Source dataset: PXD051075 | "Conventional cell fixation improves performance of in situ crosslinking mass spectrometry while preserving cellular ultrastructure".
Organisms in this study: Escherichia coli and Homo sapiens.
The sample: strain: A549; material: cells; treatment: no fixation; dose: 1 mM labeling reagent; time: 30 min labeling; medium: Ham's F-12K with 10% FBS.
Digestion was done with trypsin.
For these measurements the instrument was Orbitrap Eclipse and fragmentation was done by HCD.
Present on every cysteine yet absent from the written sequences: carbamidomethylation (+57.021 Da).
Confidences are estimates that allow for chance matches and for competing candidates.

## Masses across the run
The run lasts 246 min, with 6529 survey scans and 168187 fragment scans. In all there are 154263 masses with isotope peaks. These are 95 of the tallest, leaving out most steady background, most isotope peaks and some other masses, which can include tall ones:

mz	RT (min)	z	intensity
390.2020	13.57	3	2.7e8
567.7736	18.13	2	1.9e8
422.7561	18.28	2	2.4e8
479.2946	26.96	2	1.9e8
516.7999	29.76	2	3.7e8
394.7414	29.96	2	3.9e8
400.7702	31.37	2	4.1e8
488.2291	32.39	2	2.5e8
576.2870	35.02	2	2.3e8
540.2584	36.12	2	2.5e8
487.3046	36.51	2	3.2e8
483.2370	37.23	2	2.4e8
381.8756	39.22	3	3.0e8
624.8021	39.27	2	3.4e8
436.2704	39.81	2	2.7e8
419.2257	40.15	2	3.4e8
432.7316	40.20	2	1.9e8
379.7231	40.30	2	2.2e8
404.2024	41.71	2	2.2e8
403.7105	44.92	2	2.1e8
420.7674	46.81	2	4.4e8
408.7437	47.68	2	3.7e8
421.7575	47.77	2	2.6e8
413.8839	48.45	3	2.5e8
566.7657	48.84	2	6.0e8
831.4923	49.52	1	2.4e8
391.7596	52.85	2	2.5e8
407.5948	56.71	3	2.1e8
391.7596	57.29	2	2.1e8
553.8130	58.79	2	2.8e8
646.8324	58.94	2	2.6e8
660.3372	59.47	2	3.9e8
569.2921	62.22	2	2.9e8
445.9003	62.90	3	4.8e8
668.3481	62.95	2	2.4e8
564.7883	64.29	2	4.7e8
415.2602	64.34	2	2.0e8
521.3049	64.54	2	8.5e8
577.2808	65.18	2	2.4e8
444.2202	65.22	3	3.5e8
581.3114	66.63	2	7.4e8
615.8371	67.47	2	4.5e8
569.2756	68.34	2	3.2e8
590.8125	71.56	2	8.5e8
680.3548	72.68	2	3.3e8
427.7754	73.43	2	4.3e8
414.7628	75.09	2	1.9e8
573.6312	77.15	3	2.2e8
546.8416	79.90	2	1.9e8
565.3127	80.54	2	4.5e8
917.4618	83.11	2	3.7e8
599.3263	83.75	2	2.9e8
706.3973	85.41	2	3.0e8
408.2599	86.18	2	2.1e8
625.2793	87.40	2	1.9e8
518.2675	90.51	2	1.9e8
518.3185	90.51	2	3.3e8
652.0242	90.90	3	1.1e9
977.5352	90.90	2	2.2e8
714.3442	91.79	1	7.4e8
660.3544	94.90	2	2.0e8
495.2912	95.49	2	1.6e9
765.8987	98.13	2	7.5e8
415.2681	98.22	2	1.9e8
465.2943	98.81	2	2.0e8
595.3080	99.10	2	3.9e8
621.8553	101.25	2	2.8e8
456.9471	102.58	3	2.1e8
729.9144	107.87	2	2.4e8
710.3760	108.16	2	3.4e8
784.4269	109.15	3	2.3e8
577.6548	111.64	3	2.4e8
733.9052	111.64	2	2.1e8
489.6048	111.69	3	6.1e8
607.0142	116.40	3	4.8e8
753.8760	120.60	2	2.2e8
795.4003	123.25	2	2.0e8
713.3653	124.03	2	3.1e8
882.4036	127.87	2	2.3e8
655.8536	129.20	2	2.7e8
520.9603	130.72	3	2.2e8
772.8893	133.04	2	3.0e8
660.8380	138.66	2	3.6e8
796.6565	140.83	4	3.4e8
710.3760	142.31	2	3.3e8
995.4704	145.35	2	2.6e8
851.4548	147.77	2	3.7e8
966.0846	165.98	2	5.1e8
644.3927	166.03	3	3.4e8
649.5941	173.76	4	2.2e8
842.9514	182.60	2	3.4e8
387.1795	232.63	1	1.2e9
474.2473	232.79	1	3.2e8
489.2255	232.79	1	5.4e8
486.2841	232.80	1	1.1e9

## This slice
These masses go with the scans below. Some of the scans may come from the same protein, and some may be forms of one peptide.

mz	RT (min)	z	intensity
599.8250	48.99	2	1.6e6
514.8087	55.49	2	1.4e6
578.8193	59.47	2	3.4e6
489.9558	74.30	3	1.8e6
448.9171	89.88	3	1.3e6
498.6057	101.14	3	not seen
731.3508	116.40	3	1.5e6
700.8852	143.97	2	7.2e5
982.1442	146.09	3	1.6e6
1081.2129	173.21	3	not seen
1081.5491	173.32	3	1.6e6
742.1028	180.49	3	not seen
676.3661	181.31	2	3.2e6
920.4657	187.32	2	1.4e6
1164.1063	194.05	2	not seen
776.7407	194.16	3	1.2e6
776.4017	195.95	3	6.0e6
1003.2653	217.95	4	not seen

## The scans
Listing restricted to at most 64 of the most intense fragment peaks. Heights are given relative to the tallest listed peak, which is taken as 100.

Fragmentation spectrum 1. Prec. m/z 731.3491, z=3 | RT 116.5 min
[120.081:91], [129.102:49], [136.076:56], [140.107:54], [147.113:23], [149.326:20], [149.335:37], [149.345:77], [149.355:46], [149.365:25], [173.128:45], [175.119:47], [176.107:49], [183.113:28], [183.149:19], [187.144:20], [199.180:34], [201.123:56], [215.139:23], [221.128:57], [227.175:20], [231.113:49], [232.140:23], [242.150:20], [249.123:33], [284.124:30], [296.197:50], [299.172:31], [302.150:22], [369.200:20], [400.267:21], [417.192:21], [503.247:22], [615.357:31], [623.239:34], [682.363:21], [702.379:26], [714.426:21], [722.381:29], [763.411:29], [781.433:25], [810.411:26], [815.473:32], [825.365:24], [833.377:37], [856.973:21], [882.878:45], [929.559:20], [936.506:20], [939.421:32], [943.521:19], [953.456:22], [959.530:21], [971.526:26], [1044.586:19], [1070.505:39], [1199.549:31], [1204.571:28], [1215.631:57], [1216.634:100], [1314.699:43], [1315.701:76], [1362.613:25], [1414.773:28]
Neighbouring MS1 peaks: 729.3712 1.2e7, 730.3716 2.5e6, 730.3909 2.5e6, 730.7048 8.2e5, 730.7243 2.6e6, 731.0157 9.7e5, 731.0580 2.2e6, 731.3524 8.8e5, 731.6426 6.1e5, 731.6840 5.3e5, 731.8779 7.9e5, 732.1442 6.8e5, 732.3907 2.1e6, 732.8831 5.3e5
Peak annotations:
* 175.12 = y1
* 232.14 = y2
* 369.20 = y3
* 682.36 = y5
* 781.43 = y6
* 1070.51 = y8
* 1199.55 = y9
* 1362.61 = y10
* 825.37 = y13²⁺
* 882.88 = y14²⁺
* 939.42 = y15²⁺
* 201.12 = b2
* 183.11 = b2-H2O
* 296.20 = b3-H2O
* 173.13 = a2
* 136.08 = immonium Y
Interpretation: VTLLDASEYECEVEK[Propionyl]HGR as its M+1 isotope
Match confidence: 90%

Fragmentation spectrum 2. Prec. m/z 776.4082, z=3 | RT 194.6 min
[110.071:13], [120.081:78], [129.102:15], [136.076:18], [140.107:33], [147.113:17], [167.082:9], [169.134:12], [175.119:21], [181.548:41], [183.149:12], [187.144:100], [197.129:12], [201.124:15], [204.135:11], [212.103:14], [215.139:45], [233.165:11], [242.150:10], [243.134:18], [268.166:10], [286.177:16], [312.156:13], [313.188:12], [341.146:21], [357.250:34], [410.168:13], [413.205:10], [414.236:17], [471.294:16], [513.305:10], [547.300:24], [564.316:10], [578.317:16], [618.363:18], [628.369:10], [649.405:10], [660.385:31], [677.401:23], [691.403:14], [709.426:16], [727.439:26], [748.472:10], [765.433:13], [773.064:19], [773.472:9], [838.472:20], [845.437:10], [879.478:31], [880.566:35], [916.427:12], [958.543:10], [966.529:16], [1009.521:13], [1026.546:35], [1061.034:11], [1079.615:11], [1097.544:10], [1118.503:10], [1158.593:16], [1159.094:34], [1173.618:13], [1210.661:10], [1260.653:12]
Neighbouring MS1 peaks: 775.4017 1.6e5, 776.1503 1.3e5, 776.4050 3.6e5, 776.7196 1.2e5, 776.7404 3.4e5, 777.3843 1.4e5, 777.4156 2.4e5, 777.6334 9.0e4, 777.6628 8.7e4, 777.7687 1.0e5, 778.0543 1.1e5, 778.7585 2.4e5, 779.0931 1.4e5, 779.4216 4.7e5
Peak annotations:
* 147.11 = y1
* 357.25 = y3
* 471.29 = y4
* 618.36 = y5
* 765.43 = y6
* 879.48 = y7
* 1026.55 = y8
* 1173.62 = y9
* 1260.65 = y10
* 215.14 = b2
* 628.37 = b5
* 727.44 = b6
* 129.10 = y1-H2O
* 1009.52 = y8-NH3
* 197.13 = b2-H2O
* 709.43 = b6-H2O
* 187.14 = a2
* 341.15 = internal PNE
* 414.24 = internal TK[Propionyl]Q
* 513.31 = internal TK[Propionyl]QV
* 120.08 = immonium F
Interpretation: TITK[Propionyl]QVPNESFFNFFNPLK
Match confidence: 90%

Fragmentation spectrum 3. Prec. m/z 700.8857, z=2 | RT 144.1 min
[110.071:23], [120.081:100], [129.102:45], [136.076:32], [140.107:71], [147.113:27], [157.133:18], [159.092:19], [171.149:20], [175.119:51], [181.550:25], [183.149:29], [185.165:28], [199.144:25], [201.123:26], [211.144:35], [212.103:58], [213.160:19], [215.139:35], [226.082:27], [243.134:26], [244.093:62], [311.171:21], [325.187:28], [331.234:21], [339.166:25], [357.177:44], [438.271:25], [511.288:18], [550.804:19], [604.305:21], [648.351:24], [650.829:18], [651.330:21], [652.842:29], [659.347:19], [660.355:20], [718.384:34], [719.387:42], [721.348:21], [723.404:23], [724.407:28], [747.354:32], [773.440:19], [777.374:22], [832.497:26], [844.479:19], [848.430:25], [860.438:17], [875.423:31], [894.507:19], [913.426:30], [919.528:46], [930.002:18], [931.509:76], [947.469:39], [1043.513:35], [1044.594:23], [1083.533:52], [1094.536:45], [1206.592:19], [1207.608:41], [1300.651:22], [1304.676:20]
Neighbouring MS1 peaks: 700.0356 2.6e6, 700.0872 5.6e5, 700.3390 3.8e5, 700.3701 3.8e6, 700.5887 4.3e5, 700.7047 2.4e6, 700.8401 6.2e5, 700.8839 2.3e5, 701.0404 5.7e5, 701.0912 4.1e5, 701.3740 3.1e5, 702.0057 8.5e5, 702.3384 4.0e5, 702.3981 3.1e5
Peak annotations:
* 147.11 = y1
* 331.23 = y2
* 660.36 = y5
* 773.44 = y6
* 844.48 = y7
* 931.51 = y8
* 1044.59 = y9
* 244.09 = b2
* 357.18 = b3
* 129.10 = y1-H2O
* 226.08 = b2-H2O
* 339.17 = b3-H2O
* 723.40 = b7-H2O
Interpretation: ENLISALEEAK[Propionyl]K
Match confidence: 90%

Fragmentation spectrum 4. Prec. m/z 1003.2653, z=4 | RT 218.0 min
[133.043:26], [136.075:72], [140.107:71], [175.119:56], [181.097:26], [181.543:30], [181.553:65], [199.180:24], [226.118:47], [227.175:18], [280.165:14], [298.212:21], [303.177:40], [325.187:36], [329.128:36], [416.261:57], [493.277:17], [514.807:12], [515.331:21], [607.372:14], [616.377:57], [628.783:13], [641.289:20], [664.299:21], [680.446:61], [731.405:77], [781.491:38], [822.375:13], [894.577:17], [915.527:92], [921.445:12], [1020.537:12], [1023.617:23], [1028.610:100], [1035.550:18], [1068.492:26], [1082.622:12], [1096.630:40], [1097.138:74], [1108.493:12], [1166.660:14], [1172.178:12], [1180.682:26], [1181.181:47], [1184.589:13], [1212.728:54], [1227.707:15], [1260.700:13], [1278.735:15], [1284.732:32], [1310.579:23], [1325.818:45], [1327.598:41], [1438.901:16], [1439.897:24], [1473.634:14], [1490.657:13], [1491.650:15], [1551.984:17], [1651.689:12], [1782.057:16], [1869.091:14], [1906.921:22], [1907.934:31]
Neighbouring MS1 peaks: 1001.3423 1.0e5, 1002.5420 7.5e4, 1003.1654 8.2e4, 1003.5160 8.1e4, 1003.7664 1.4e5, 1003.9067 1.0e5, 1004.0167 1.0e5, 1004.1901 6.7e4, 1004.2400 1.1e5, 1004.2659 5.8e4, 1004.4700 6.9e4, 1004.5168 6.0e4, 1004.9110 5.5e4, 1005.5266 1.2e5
Peak annotations:
* 175.12 = y1
* 303.18 = y2
* 416.26 = y3
* 515.33 = y4
* 616.38 = y5
* 731.41 = y6
* 915.53 = y7
* 1028.61 = y8
* 514.81 = y8²⁺
* 1212.73 = y9
* 1325.82 = y10
* 1438.90 = y11
* 1551.98 = y12
* 1096.63 = y18²⁺
* 1180.68 = y20²⁺
* 1260.70 = y21²⁺
* 227.18 = b2
* 1068.49 = b12
* 1327.60 = b15
* 1490.66 = b16
* 1172.18 = y20-NH3²⁺
* 1310.58 = b15-NH3
* 1473.63 = b16-NH3
* 199.18 = a2
* 226.12 = internal PQ
* 298.21 = internal LK[Propionyl]
* 325.19 = internal PQV
* 329.13 = internal CPA
* 493.28 = internal PAPQV
* 641.29 = internal PQVSND
* 133.04 = immonium C(cam)
* 136.08 = immonium Y
* 1097.14 = y18²⁺+i
* 1181.18 = y20²⁺+i
* 1439.90 = y11+i
* 1491.65 = b16+i
Interpretation: LLEGDGGPNTGGMGAYCPAPQVSNDLLLK[Propionyl]IK[Propionyl]DTVLQR
Match confidence: 90%

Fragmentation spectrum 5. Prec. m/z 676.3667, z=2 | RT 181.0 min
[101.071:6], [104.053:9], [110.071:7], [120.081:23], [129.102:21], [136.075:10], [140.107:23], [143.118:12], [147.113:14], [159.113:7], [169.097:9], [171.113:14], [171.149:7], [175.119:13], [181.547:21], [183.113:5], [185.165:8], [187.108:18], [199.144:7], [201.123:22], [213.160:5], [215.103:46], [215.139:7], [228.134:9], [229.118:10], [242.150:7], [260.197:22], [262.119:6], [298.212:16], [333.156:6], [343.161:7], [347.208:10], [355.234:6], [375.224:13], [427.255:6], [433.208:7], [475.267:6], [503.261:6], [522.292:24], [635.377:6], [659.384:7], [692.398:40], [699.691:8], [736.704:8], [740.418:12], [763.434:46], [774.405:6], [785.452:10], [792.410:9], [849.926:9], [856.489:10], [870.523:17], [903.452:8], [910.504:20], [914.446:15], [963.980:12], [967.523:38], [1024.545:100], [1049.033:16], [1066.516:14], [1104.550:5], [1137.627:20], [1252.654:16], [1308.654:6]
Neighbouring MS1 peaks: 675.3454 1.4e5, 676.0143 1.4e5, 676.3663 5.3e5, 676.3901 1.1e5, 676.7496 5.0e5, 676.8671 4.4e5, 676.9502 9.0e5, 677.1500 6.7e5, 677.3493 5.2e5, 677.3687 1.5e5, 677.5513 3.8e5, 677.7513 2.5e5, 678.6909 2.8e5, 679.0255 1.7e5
Peak annotations:
* 147.11 = y1
* 260.20 = y2
* 375.22 = y3
* 522.29 = y4
* 635.38 = y5
* 692.40 = y6
* 763.43 = y7
* 910.50 = y8
* 967.52 = y9
* 1024.55 = y10
* 1137.63 = y11
* 1252.65 = y12
* 215.10 = b2
* 129.10 = y1-H2O
* 187.11 = a2
* 143.12 = internal LG-CO
* 171.11 = internal LG
* 201.12 = internal DL-CO
* 228.13 = internal LGG
* 229.12 = internal DL
* 242.15 = internal AGL
* 262.12 = internal GGF
* 333.16 = internal GGFA
* 343.16 = internal DLGG
* 433.21 = internal GLFD
* 120.08 = immonium F
Interpretation: VDLGGFAGLFDLK
Match confidence: 99%

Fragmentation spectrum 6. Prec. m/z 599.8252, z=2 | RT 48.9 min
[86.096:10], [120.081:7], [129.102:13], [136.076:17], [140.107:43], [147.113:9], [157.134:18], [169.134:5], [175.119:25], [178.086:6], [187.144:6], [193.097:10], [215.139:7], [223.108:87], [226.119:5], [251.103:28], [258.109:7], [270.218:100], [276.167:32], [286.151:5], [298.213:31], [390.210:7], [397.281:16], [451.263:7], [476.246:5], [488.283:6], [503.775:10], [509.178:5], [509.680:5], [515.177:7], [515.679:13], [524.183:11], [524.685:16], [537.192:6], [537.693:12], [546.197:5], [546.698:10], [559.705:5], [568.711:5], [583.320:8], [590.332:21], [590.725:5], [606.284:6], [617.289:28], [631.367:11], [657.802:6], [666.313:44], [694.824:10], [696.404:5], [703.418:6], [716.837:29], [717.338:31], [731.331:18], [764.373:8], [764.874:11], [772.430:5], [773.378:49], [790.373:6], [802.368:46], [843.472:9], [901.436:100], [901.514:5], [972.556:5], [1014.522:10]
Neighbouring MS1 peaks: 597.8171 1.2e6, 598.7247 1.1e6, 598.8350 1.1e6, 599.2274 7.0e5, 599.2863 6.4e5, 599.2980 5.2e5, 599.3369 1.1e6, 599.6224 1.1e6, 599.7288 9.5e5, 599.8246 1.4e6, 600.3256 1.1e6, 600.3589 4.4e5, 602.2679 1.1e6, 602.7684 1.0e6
Peak annotations:
* 175.12 = y1
* 276.17 = y2
* 617.29 = y5
* 731.33 = y6
* 802.37 = y7
* 901.44 = y8
* 1014.52 = y9
* 298.21 = b2
* 397.28 = b3
* 157.13 = a1
* 270.22 = a2
* 86.10 = immonium L/I
Interpretation: K[Propionyl]IVANPEDTR
Match confidence: 90%

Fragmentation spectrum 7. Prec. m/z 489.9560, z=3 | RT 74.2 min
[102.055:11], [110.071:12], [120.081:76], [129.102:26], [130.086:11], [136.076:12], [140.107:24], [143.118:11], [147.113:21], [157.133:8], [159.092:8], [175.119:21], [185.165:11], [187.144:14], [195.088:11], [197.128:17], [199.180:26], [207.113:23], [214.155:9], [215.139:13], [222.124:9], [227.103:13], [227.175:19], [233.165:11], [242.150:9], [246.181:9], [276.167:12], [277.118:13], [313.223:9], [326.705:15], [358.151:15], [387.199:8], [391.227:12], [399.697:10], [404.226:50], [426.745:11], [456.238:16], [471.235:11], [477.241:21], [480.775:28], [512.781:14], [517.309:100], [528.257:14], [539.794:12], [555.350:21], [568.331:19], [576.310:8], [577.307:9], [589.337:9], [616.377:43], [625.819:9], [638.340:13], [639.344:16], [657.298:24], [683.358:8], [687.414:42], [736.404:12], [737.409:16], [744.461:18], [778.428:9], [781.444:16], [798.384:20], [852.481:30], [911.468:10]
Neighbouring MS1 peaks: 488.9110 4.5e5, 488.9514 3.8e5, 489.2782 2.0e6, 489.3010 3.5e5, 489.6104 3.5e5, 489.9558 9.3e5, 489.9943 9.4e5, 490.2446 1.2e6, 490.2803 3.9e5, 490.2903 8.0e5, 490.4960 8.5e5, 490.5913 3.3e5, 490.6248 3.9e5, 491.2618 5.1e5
Peak annotations:
* 175.12 = y1
* 276.17 = y2
* 404.23 = y3
* 517.31 = y4
* 616.38 = y5
* 687.41 = y6
* 313.22 = b2
* 555.35 = b4
* 326.71 = b5²⁺
* 781.44 = b6
* 391.23 = b6²⁺
* 852.48 = b7
* 426.75 = b7²⁺
* 387.20 = y3-NH3
* 102.06 = immonium E
Interpretation: KK[Propionyl]IEPEAVLQTR
Match confidence: 75%
Other contenders: K[Propionyl]KIEPEAVLQTR (15%)

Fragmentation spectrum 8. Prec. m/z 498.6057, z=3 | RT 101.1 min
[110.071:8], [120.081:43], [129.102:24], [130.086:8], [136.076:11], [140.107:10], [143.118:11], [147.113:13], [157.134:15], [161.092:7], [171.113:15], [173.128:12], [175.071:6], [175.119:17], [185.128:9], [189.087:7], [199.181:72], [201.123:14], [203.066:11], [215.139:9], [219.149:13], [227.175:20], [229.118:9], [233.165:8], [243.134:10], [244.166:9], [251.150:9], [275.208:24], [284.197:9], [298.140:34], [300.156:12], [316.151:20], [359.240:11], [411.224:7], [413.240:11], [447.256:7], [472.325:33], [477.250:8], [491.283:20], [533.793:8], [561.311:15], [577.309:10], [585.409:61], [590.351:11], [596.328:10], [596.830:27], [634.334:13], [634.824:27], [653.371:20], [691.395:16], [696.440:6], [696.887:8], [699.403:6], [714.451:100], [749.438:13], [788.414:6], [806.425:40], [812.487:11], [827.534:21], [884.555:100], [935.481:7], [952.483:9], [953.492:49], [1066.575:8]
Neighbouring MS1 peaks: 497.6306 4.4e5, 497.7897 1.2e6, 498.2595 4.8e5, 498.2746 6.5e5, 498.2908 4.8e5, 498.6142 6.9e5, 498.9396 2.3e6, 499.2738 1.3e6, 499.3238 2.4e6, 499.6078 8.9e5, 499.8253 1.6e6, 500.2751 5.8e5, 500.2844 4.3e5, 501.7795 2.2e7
Peak annotations: none
Interpretation: no confident match

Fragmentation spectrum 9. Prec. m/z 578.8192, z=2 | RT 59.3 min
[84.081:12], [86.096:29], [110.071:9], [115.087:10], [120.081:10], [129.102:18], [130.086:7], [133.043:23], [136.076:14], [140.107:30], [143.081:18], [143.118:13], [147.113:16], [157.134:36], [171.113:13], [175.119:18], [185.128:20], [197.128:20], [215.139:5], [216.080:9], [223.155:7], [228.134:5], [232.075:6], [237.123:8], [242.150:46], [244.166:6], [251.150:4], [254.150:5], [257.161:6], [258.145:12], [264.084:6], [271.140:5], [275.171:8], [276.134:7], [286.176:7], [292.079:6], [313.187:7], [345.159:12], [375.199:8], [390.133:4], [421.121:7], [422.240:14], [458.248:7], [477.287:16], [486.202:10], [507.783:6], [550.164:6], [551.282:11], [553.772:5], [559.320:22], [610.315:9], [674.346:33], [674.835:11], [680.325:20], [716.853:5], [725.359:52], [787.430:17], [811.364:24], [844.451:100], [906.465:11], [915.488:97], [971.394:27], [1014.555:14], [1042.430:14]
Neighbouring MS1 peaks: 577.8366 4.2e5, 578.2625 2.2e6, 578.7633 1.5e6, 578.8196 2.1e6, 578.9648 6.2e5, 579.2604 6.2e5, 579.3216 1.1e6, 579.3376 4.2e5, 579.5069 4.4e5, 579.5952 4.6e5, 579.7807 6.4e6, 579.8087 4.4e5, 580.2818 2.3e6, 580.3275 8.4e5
Peak annotations:
* 175.12 = y1
* 375.20 = y3
* 559.32 = y4
* 674.35 = y5
* 787.43 = y6
* 844.45 = y7
* 915.49 = y8
* 458.25 = y8²⁺
* 1014.56 = y9
* 507.78 = y9²⁺
* 143.08 = b2
* 242.15 = b3
* 313.19 = b4
* 115.09 = a2
* 143.12 = internal AV-CO
* 171.11 = internal AV
* 228.13 = internal VAG
* 86.10 = immonium L/I
Interpretation: AAVAGLDK[Propionyl]AER
Match confidence: 90%

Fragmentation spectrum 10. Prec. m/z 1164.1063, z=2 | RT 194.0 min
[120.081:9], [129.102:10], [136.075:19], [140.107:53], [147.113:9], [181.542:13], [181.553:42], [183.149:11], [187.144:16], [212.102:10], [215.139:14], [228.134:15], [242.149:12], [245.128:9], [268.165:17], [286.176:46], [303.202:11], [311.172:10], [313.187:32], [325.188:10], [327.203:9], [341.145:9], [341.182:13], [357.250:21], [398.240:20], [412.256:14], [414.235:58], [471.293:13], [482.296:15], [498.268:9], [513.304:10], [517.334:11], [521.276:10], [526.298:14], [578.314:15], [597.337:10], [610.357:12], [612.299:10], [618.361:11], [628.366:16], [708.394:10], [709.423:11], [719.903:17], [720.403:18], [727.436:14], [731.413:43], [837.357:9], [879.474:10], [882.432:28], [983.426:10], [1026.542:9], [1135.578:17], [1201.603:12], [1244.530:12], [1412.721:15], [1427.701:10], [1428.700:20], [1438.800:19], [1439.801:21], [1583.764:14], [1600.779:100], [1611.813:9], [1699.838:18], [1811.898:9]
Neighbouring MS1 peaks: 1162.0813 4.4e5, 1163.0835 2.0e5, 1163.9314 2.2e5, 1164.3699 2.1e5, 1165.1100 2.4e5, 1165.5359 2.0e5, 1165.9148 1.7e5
Same neutral mass as scan 2, in a different charge state. Recurring here: scan 2's b5, b6, y1, y3, y4, y5, y7 and y8.
Peak annotations:
* 147.11 = y1
* 357.25 = y3
* 471.29 = y4
* 618.36 = y5
* 879.47 = y7
* 1026.54 = y8
* 1600.78 = y13
* 1699.84 = y14
* 215.14 = b2
* 628.37 = b5
* 727.44 = b6
* 129.10 = y1-H2O
* 1583.76 = y13-NH3
* 482.30 = b4-H2O
* 610.36 = b5-H2O
* 709.42 = b6-H2O
* 187.14 = a2
* 311.17 = internal VPN
* 325.19 = internal QVP
* 341.15 = internal PNE
* 412.26 = internal K[Propionyl]QV
* 414.24 = internal TK[Propionyl]Q
* 513.30 = internal TK[Propionyl]QV
* 120.08 = immonium F
Interpretation: TITK[Propionyl]QVPNESFFNFFNPLK
Match confidence: 90%

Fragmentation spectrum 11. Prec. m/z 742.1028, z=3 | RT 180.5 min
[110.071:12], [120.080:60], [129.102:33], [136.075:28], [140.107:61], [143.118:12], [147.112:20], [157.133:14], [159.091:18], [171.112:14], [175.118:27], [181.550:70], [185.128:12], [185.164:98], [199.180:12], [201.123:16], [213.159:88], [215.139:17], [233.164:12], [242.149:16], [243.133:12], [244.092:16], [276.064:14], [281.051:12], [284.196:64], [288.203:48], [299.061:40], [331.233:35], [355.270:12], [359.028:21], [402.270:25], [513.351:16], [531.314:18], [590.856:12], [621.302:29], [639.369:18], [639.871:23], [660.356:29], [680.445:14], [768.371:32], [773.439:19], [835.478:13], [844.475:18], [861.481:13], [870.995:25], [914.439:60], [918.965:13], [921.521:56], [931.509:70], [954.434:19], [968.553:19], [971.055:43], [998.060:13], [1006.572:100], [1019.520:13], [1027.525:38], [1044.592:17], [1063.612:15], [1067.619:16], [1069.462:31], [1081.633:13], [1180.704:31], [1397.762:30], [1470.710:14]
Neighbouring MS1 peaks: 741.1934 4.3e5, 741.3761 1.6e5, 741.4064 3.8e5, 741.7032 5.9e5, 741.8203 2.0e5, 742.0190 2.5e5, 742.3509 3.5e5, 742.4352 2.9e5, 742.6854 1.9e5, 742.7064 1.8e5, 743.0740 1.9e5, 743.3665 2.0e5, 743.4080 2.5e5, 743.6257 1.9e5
Compared with scan 3, this peptide measures about 823.53 Da heavier. Recurring here: scan 3's y1, y2, y5, y6, y7, y8 and y9. Shifted by that mass: scan 3's b2 to 1067.62 (b10 here), b3 to 1180.70 (b11 here).
Peak annotations:
* 147.11 = y1
* 331.23 = y2
* 402.27 = y3
* 531.31 = y4
* 660.36 = y5
* 773.44 = y6
* 844.48 = y7
* 931.51 = y8
* 1044.59 = y9
* 835.48 = y14²⁺
* 871.00 = y15²⁺
* 921.52 = y16²⁺
* 971.06 = y17²⁺
* 1006.57 = y18²⁺
* 213.16 = b2
* 284.20 = b3
* 1067.62 = b10
* 1180.70 = b11
* 590.86 = b11²⁺
* 129.10 = y1-H2O
* 998.06 = y18-NH3²⁺
* 185.16 = a2
* 143.12 = internal AV-CO
* 157.13 = internal LA-CO
* 171.11 = internal AV
* 185.13 = internal LA
* 201.12 = internal VT
* 215.14 = internal LE-CO
* 243.13 = internal LE
* 244.09 = internal EN
Interpretation: VLAVTAIRENLISALEEAK[Propionyl]K
Match confidence: 90%

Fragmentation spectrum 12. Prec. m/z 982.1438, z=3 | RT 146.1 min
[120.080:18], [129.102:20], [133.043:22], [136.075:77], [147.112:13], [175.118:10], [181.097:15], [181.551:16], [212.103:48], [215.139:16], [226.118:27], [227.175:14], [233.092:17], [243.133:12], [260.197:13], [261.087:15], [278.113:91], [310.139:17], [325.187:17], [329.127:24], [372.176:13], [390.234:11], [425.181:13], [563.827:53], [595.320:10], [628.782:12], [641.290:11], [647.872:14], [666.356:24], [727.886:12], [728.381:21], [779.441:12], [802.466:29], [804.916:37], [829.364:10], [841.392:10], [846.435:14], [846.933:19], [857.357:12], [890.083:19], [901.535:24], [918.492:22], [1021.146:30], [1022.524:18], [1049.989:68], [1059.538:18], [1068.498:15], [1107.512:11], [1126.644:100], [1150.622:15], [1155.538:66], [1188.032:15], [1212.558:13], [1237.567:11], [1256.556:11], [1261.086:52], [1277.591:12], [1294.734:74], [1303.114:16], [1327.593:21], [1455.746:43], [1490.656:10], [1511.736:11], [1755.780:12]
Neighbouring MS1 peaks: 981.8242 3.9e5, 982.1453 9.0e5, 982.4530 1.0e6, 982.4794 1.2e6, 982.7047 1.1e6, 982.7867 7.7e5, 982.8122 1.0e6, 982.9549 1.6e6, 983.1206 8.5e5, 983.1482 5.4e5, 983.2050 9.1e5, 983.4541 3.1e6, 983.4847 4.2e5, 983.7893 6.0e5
Relative to scan 4, the neutral mass is about 1065.62 Da lighter. The peaks in common include scan 4's b2, b12, b15 and b16. Shifted by that mass, divided by the ion's charge: scan 4's y10 to 260.20 (y2 here), y18²⁺ to 563.83 (y10²⁺ here), y20²⁺ to 647.87 (y12²⁺ here), y21²⁺ to 727.89 (y13²⁺ here).
Peak annotations:
* 147.11 = y1
* 260.20 = y2
* 802.47 = y7
* 901.54 = y8
* 1126.64 = y10
* 563.83 = y10²⁺
* 1294.73 = y12
* 647.87 = y12²⁺
* 727.89 = y13²⁺
* 227.18 = b2
* 1068.50 = b12
* 1256.56 = b14
* 1327.59 = b15
* 1490.66 = b16
* 129.10 = y1-H2O
* 212.10 = internal GGP
* 325.19 = internal PQV
* 329.13 = internal CPA
* 641.29 = internal PQVSND
* 133.04 = immonium C(cam)
* 136.08 = immonium Y
Interpretation: LLEGDGGPNTGGMGAYCPAPQVSNDLLLK
Match confidence: 90%

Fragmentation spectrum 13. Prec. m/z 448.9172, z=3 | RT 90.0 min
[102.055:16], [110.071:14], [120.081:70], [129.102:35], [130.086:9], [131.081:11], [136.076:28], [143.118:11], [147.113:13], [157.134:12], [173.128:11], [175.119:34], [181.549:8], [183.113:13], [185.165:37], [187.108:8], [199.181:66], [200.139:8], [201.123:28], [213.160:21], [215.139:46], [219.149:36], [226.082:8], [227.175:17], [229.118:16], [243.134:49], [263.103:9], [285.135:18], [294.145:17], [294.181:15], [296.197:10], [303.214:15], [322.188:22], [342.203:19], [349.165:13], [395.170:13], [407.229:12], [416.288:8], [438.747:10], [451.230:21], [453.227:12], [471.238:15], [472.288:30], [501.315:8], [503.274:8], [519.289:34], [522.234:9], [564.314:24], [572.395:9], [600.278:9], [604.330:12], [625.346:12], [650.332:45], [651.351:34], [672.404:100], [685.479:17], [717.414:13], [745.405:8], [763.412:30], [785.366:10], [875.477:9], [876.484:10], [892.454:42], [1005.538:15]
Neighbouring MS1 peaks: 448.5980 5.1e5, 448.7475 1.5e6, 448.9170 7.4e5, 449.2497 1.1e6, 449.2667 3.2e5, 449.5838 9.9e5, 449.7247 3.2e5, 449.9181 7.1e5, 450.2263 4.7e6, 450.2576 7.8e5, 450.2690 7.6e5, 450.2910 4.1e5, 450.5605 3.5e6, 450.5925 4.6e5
Relative to scan 3, this peptide measures about 56.03 Da lighter. Shared peaks include scan 3's y1. Shifted by that mass: scan 3's y5 to 604.33, y6 to 717.41, y8 to 875.48.
Peak annotations:
* 147.11 = y1
* 604.33 = y5
* 717.41 = y6
* 875.48 = y8
* 129.10 = y1-H2O
* 130.09 = y1-NH3
* 226.08 = b2-H2O
* 453.23 = b4-NH3
* 102.06 = a1
* 876.48 = y8+i
Interpretation: ENLISALEEAKK
Match confidence: 90%

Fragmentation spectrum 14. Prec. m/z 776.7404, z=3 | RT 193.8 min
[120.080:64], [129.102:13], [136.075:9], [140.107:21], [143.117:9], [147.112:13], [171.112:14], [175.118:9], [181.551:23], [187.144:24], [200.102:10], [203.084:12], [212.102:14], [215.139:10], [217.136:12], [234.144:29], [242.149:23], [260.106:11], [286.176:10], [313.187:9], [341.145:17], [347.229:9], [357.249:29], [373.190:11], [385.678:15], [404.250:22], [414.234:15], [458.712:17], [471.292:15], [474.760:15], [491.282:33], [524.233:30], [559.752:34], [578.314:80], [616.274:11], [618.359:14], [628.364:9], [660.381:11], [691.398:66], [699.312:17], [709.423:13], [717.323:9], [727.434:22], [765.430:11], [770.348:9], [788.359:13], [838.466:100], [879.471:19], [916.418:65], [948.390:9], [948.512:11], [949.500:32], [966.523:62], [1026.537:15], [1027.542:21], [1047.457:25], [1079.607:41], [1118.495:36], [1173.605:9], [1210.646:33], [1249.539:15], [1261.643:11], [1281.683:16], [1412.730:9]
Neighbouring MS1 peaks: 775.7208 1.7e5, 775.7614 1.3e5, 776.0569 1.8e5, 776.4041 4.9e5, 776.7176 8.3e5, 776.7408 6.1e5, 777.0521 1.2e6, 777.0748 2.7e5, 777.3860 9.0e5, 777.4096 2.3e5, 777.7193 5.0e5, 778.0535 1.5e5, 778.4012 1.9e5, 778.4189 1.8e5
Peak annotations:
* 147.11 = y1
* 357.25 = y3
* 471.29 = y4
* 618.36 = y5
* 765.43 = y6
* 879.47 = y7
* 1026.54 = y8
* 1173.61 = y9
* 215.14 = b2
* 628.36 = b5
* 727.43 = b6
* 129.10 = y1-H2O
* 709.42 = b6-H2O
* 187.14 = a2
* 120.08 = immonium F
* 1027.54 = y8+i
Interpretation: TITK[Propionyl]QVPNESFFNFFNPLK as its M+1 isotope
Match confidence: 90%

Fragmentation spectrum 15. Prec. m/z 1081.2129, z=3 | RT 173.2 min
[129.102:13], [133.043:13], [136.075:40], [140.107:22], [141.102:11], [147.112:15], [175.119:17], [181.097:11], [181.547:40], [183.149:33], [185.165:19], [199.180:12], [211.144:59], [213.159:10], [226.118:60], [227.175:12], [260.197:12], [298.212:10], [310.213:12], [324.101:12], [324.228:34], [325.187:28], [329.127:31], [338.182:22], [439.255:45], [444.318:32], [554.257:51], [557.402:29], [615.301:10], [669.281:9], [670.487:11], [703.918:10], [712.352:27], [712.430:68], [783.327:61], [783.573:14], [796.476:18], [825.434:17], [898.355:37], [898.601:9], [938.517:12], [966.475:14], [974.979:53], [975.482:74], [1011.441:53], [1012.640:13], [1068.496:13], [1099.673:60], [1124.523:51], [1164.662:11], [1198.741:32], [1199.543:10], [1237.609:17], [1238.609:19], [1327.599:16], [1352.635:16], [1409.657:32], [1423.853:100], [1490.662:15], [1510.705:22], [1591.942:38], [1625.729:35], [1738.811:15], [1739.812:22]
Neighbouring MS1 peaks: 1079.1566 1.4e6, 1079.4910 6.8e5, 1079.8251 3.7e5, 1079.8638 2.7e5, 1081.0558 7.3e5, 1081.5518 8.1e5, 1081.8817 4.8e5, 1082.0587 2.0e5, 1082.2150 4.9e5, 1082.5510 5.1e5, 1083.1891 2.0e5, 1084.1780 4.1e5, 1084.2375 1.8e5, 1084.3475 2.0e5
Compared with scan 4, this peptide measures about 768.42 Da lighter. Shared peaks include scan 4's b2, b12, b15 and b16. Moved by the same mass: that scan's y7 to 147.11 (y1 here), y8 to 260.20 (y2 here), y9 to 444.32 (y3 here), y10 to 557.40 (y4 here), y11 to 670.49 (y5 here).
Peak annotations:
* 147.11 = y1
* 260.20 = y2
* 444.32 = y3
* 557.40 = y4
* 670.49 = y5
* 783.57 = y6
* 898.60 = y7
* 1012.64 = y8
* 1099.67 = y9
* 1198.74 = y10
* 1423.85 = y12
* 712.43 = y12²⁺
* 1591.94 = y14
* 796.48 = y14²⁺
* 227.18 = b2
* 1068.50 = b12
* 1199.54 = b13
* 1327.60 = b15
* 1490.66 = b16
* 129.10 = y1-H2O
* 703.92 = y12-NH3²⁺
* 199.18 = a2
* 325.19 = internal PQV
* 329.13 = internal CPA
* 133.04 = immonium C(cam)
* 136.08 = immonium Y
Interpretation: LLEGDGGPNTGGMGAYCPAPQVSNDLLLK[Propionyl]IK
Match confidence: 90%

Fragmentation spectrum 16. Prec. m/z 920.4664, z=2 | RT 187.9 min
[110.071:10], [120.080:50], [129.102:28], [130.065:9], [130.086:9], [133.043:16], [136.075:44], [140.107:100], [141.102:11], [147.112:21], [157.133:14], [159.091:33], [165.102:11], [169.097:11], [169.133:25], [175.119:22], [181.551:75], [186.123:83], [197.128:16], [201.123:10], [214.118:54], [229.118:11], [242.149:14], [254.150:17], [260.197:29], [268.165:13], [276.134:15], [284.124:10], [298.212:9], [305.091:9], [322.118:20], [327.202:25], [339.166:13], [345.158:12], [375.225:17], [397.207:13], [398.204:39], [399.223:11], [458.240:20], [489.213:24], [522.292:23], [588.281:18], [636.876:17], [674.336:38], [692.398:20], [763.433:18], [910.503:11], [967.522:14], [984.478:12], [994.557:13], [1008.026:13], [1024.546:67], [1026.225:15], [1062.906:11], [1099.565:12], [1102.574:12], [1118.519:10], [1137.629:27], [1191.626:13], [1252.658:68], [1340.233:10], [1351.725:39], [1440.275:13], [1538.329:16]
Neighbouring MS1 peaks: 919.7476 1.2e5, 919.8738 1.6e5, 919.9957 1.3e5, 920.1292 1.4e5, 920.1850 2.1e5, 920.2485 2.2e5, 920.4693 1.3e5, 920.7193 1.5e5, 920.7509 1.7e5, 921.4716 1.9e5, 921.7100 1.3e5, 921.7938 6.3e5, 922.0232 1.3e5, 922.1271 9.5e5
Compared with scan 5, the neutral mass is about 488.20 Da heavier. Recurring here: scan 5's y4, y6, y7, y8, y9, y10, y11 and y12.
Peak annotations:
* 147.11 = y1
* 260.20 = y2
* 375.23 = y3
* 522.29 = y4
* 692.40 = y6
* 763.43 = y7
* 910.50 = y8
* 967.52 = y9
* 1024.55 = y10
* 1137.63 = y11
* 1252.66 = y12
* 1351.73 = y13
* 305.09 = b3
* 489.21 = b4
* 588.28 = b5
* 129.10 = y1-H2O
* 130.09 = y1-NH3
* 242.15 = internal AGL
* 276.13 = internal GFA
* 399.22 = internal K[Propionyl]VD
* 120.08 = immonium F
* 133.04 = immonium C(cam)
Interpretation: SGCK[Propionyl]VDLGGFAGLFDLK
Match confidence: 90%

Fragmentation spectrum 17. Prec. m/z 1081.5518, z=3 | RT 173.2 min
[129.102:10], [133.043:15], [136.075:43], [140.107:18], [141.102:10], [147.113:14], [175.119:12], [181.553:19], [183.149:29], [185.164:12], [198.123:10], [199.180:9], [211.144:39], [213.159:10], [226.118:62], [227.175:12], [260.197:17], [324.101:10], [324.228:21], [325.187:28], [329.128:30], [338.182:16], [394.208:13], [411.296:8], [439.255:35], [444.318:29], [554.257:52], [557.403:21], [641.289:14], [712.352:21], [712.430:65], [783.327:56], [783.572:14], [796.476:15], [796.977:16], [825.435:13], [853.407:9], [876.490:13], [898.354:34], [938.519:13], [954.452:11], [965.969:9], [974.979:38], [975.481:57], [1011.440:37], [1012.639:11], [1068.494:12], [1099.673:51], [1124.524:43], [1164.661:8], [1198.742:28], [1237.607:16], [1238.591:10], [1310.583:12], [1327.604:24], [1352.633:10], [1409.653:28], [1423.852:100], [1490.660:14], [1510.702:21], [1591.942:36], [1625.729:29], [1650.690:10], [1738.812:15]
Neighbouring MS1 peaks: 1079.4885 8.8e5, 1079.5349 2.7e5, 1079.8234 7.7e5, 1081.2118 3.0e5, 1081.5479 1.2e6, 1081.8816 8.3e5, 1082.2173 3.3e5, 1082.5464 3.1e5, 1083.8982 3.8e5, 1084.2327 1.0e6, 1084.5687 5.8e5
Peak annotations:
* 147.11 = y1
* 260.20 = y2
* 444.32 = y3
* 557.40 = y4
* 783.57 = y6
* 1012.64 = y8
* 1099.67 = y9
* 1198.74 = y10
* 1423.85 = y12
* 712.43 = y12²⁺
* 1591.94 = y14
* 796.48 = y14²⁺
* 876.49 = y15²⁺
* 227.18 = b2
* 853.41 = b9
* 954.45 = b10
* 1068.49 = b12
* 1327.60 = b15
* 1490.66 = b16
* 1650.69 = b17
* 129.10 = y1-H2O
* 199.18 = a2
* 325.19 = internal PQV
* 329.13 = internal CPA
* 394.21 = internal PAPQ
* 411.30 = internal LLK[Propionyl]
* 641.29 = internal PQVSND
* 133.04 = immonium C(cam)
* 136.08 = immonium Y
* 796.98 = y14²⁺+i
Interpretation: LLEGDGGPNTGGMGAYCPAPQVSNDLLLK[Propionyl]IK as its M+1 isotope
Match confidence: 90%

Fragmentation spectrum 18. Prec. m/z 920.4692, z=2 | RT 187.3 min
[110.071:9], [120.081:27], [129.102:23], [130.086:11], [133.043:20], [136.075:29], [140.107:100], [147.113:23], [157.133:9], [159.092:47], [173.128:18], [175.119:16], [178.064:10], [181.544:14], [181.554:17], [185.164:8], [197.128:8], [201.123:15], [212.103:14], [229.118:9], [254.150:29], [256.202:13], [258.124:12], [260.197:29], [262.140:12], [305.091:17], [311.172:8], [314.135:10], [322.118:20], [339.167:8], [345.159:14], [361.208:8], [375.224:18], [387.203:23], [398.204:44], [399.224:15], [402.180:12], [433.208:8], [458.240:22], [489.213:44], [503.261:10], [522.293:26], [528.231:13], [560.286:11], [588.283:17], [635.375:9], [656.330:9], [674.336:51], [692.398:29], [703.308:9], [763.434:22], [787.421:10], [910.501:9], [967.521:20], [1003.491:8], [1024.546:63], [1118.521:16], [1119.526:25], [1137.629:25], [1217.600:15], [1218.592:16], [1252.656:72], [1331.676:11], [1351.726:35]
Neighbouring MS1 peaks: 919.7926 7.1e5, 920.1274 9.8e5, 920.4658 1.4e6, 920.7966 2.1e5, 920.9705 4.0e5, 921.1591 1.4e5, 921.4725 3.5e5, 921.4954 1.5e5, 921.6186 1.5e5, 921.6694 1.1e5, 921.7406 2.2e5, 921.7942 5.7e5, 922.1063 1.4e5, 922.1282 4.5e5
Same precursor as scan 16. Shared peaks include that scan's y6, y7, y8, y9, y10, y11, y12 and y13.
Peak annotations:
* 147.11 = y1
* 260.20 = y2
* 375.22 = y3
* 522.29 = y4
* 635.38 = y5
* 692.40 = y6
* 763.43 = y7
* 910.50 = y8
* 967.52 = y9
* 1024.55 = y10
* 1137.63 = y11
* 1252.66 = y12
* 1351.73 = y13
* 305.09 = b3
* 489.21 = b4
* 588.28 = b5
* 703.31 = b6
* 129.10 = y1-H2O
* 130.09 = y1-NH3
* 560.29 = a5
* 399.22 = internal K[Propionyl]VD
* 402.18 = internal GCK[Propionyl]
* 433.21 = internal GLFD
* 120.08 = immonium F
* 133.04 = immonium C(cam)
Interpretation: SGCK[Propionyl]VDLGGFAGLFDLK
Match confidence: 90%

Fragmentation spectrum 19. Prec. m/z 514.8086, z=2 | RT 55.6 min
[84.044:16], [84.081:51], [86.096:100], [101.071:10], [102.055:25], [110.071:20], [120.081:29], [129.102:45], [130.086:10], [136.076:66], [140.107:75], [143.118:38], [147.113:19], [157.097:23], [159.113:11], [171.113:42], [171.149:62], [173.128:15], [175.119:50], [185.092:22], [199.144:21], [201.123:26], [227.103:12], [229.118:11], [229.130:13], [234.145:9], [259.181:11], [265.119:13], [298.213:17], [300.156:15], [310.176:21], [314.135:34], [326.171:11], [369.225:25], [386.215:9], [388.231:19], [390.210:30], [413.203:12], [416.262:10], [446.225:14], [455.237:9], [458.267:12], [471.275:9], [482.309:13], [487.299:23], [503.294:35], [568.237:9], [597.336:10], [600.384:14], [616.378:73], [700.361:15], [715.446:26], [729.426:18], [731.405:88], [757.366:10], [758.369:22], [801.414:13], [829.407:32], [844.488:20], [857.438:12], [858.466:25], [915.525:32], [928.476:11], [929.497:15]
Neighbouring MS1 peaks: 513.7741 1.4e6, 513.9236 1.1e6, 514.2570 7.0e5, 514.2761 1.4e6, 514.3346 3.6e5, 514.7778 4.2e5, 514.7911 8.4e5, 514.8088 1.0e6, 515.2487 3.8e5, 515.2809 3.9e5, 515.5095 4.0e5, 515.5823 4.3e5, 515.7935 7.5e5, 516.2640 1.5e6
Against scan 4, the neutral mass is about 2981.43 Da lighter. Recurring here: scan 4's y1, y3, y5, y6 and y7.
Peak annotations:
* 175.12 = y1
* 416.26 = y3
* 616.38 = y5
* 731.41 = y6
* 915.53 = y7
* 458.27 = y7²⁺
* 298.21 = b2
* 84.04 = immonium Q-NH3
* 86.10 = immonium L/I
* 101.07 = immonium Q
Interpretation: IK[Propionyl]DTVLQR
Match confidence: 90%

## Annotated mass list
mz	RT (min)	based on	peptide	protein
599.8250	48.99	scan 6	K[Propionyl]IVANPEDTR	MRPS15
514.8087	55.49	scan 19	IK[Propionyl]DTVLQR	GART
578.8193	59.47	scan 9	AAVAGLDK[Propionyl]AER	GART
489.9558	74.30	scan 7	KK[Propionyl]IEPEAVLQTR (site uncertain)	EPB41L1
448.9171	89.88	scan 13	ENLISALEEAKK	GART
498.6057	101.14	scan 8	unlabelled	-
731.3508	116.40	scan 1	VTLLDASEYECEVEK[Propionyl]HGR as its M+1 isotope	EPB41L1
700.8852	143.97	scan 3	ENLISALEEAK[Propionyl]K	GART
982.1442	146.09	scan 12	LLEGDGGPNTGGMGAYCPAPQVSNDLLLK	GART
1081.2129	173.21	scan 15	LLEGDGGPNTGGMGAYCPAPQVSNDLLLK[Propionyl]IK	GART
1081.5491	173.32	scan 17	LLEGDGGPNTGGMGAYCPAPQVSNDLLLK[Propionyl]IK as its M+1 isotope	GART
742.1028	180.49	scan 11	VLAVTAIRENLISALEEAK[Propionyl]K	GART
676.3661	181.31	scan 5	VDLGGFAGLFDLK	GART
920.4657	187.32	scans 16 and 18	SGCK[Propionyl]VDLGGFAGLFDLK	GART
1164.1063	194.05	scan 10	TITK[Propionyl]QVPNESFFNFFNPLK	NAP1L4
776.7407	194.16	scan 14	TITK[Propionyl]QVPNESFFNFFNPLK as its M+1 isotope	NAP1L4
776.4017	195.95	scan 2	TITK[Propionyl]QVPNESFFNFFNPLK	NAP1L4
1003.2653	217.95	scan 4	LLEGDGGPNTGGMGAYCPAPQVSNDLLLK[Propionyl]IK[Propionyl]DTVLQR	GART

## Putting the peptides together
- Scans 1 and 7: 2 peptides of Band 4.1-like protein 1 (EPB41L1, Q9H4G0). These scans cover residues 101-118 and 709-720 of its 881 residues.
- Scans 3, 4, 5, 9, 11, 12, 13, 15, 16, 17, 18 and 19: 9 peptides of Trifunctional purine biosynthetic protein adenosine-3 (GART, P22102). These scans cover residues 221-257, 386-405, 464-480 and 845-855 of its 1010 residues.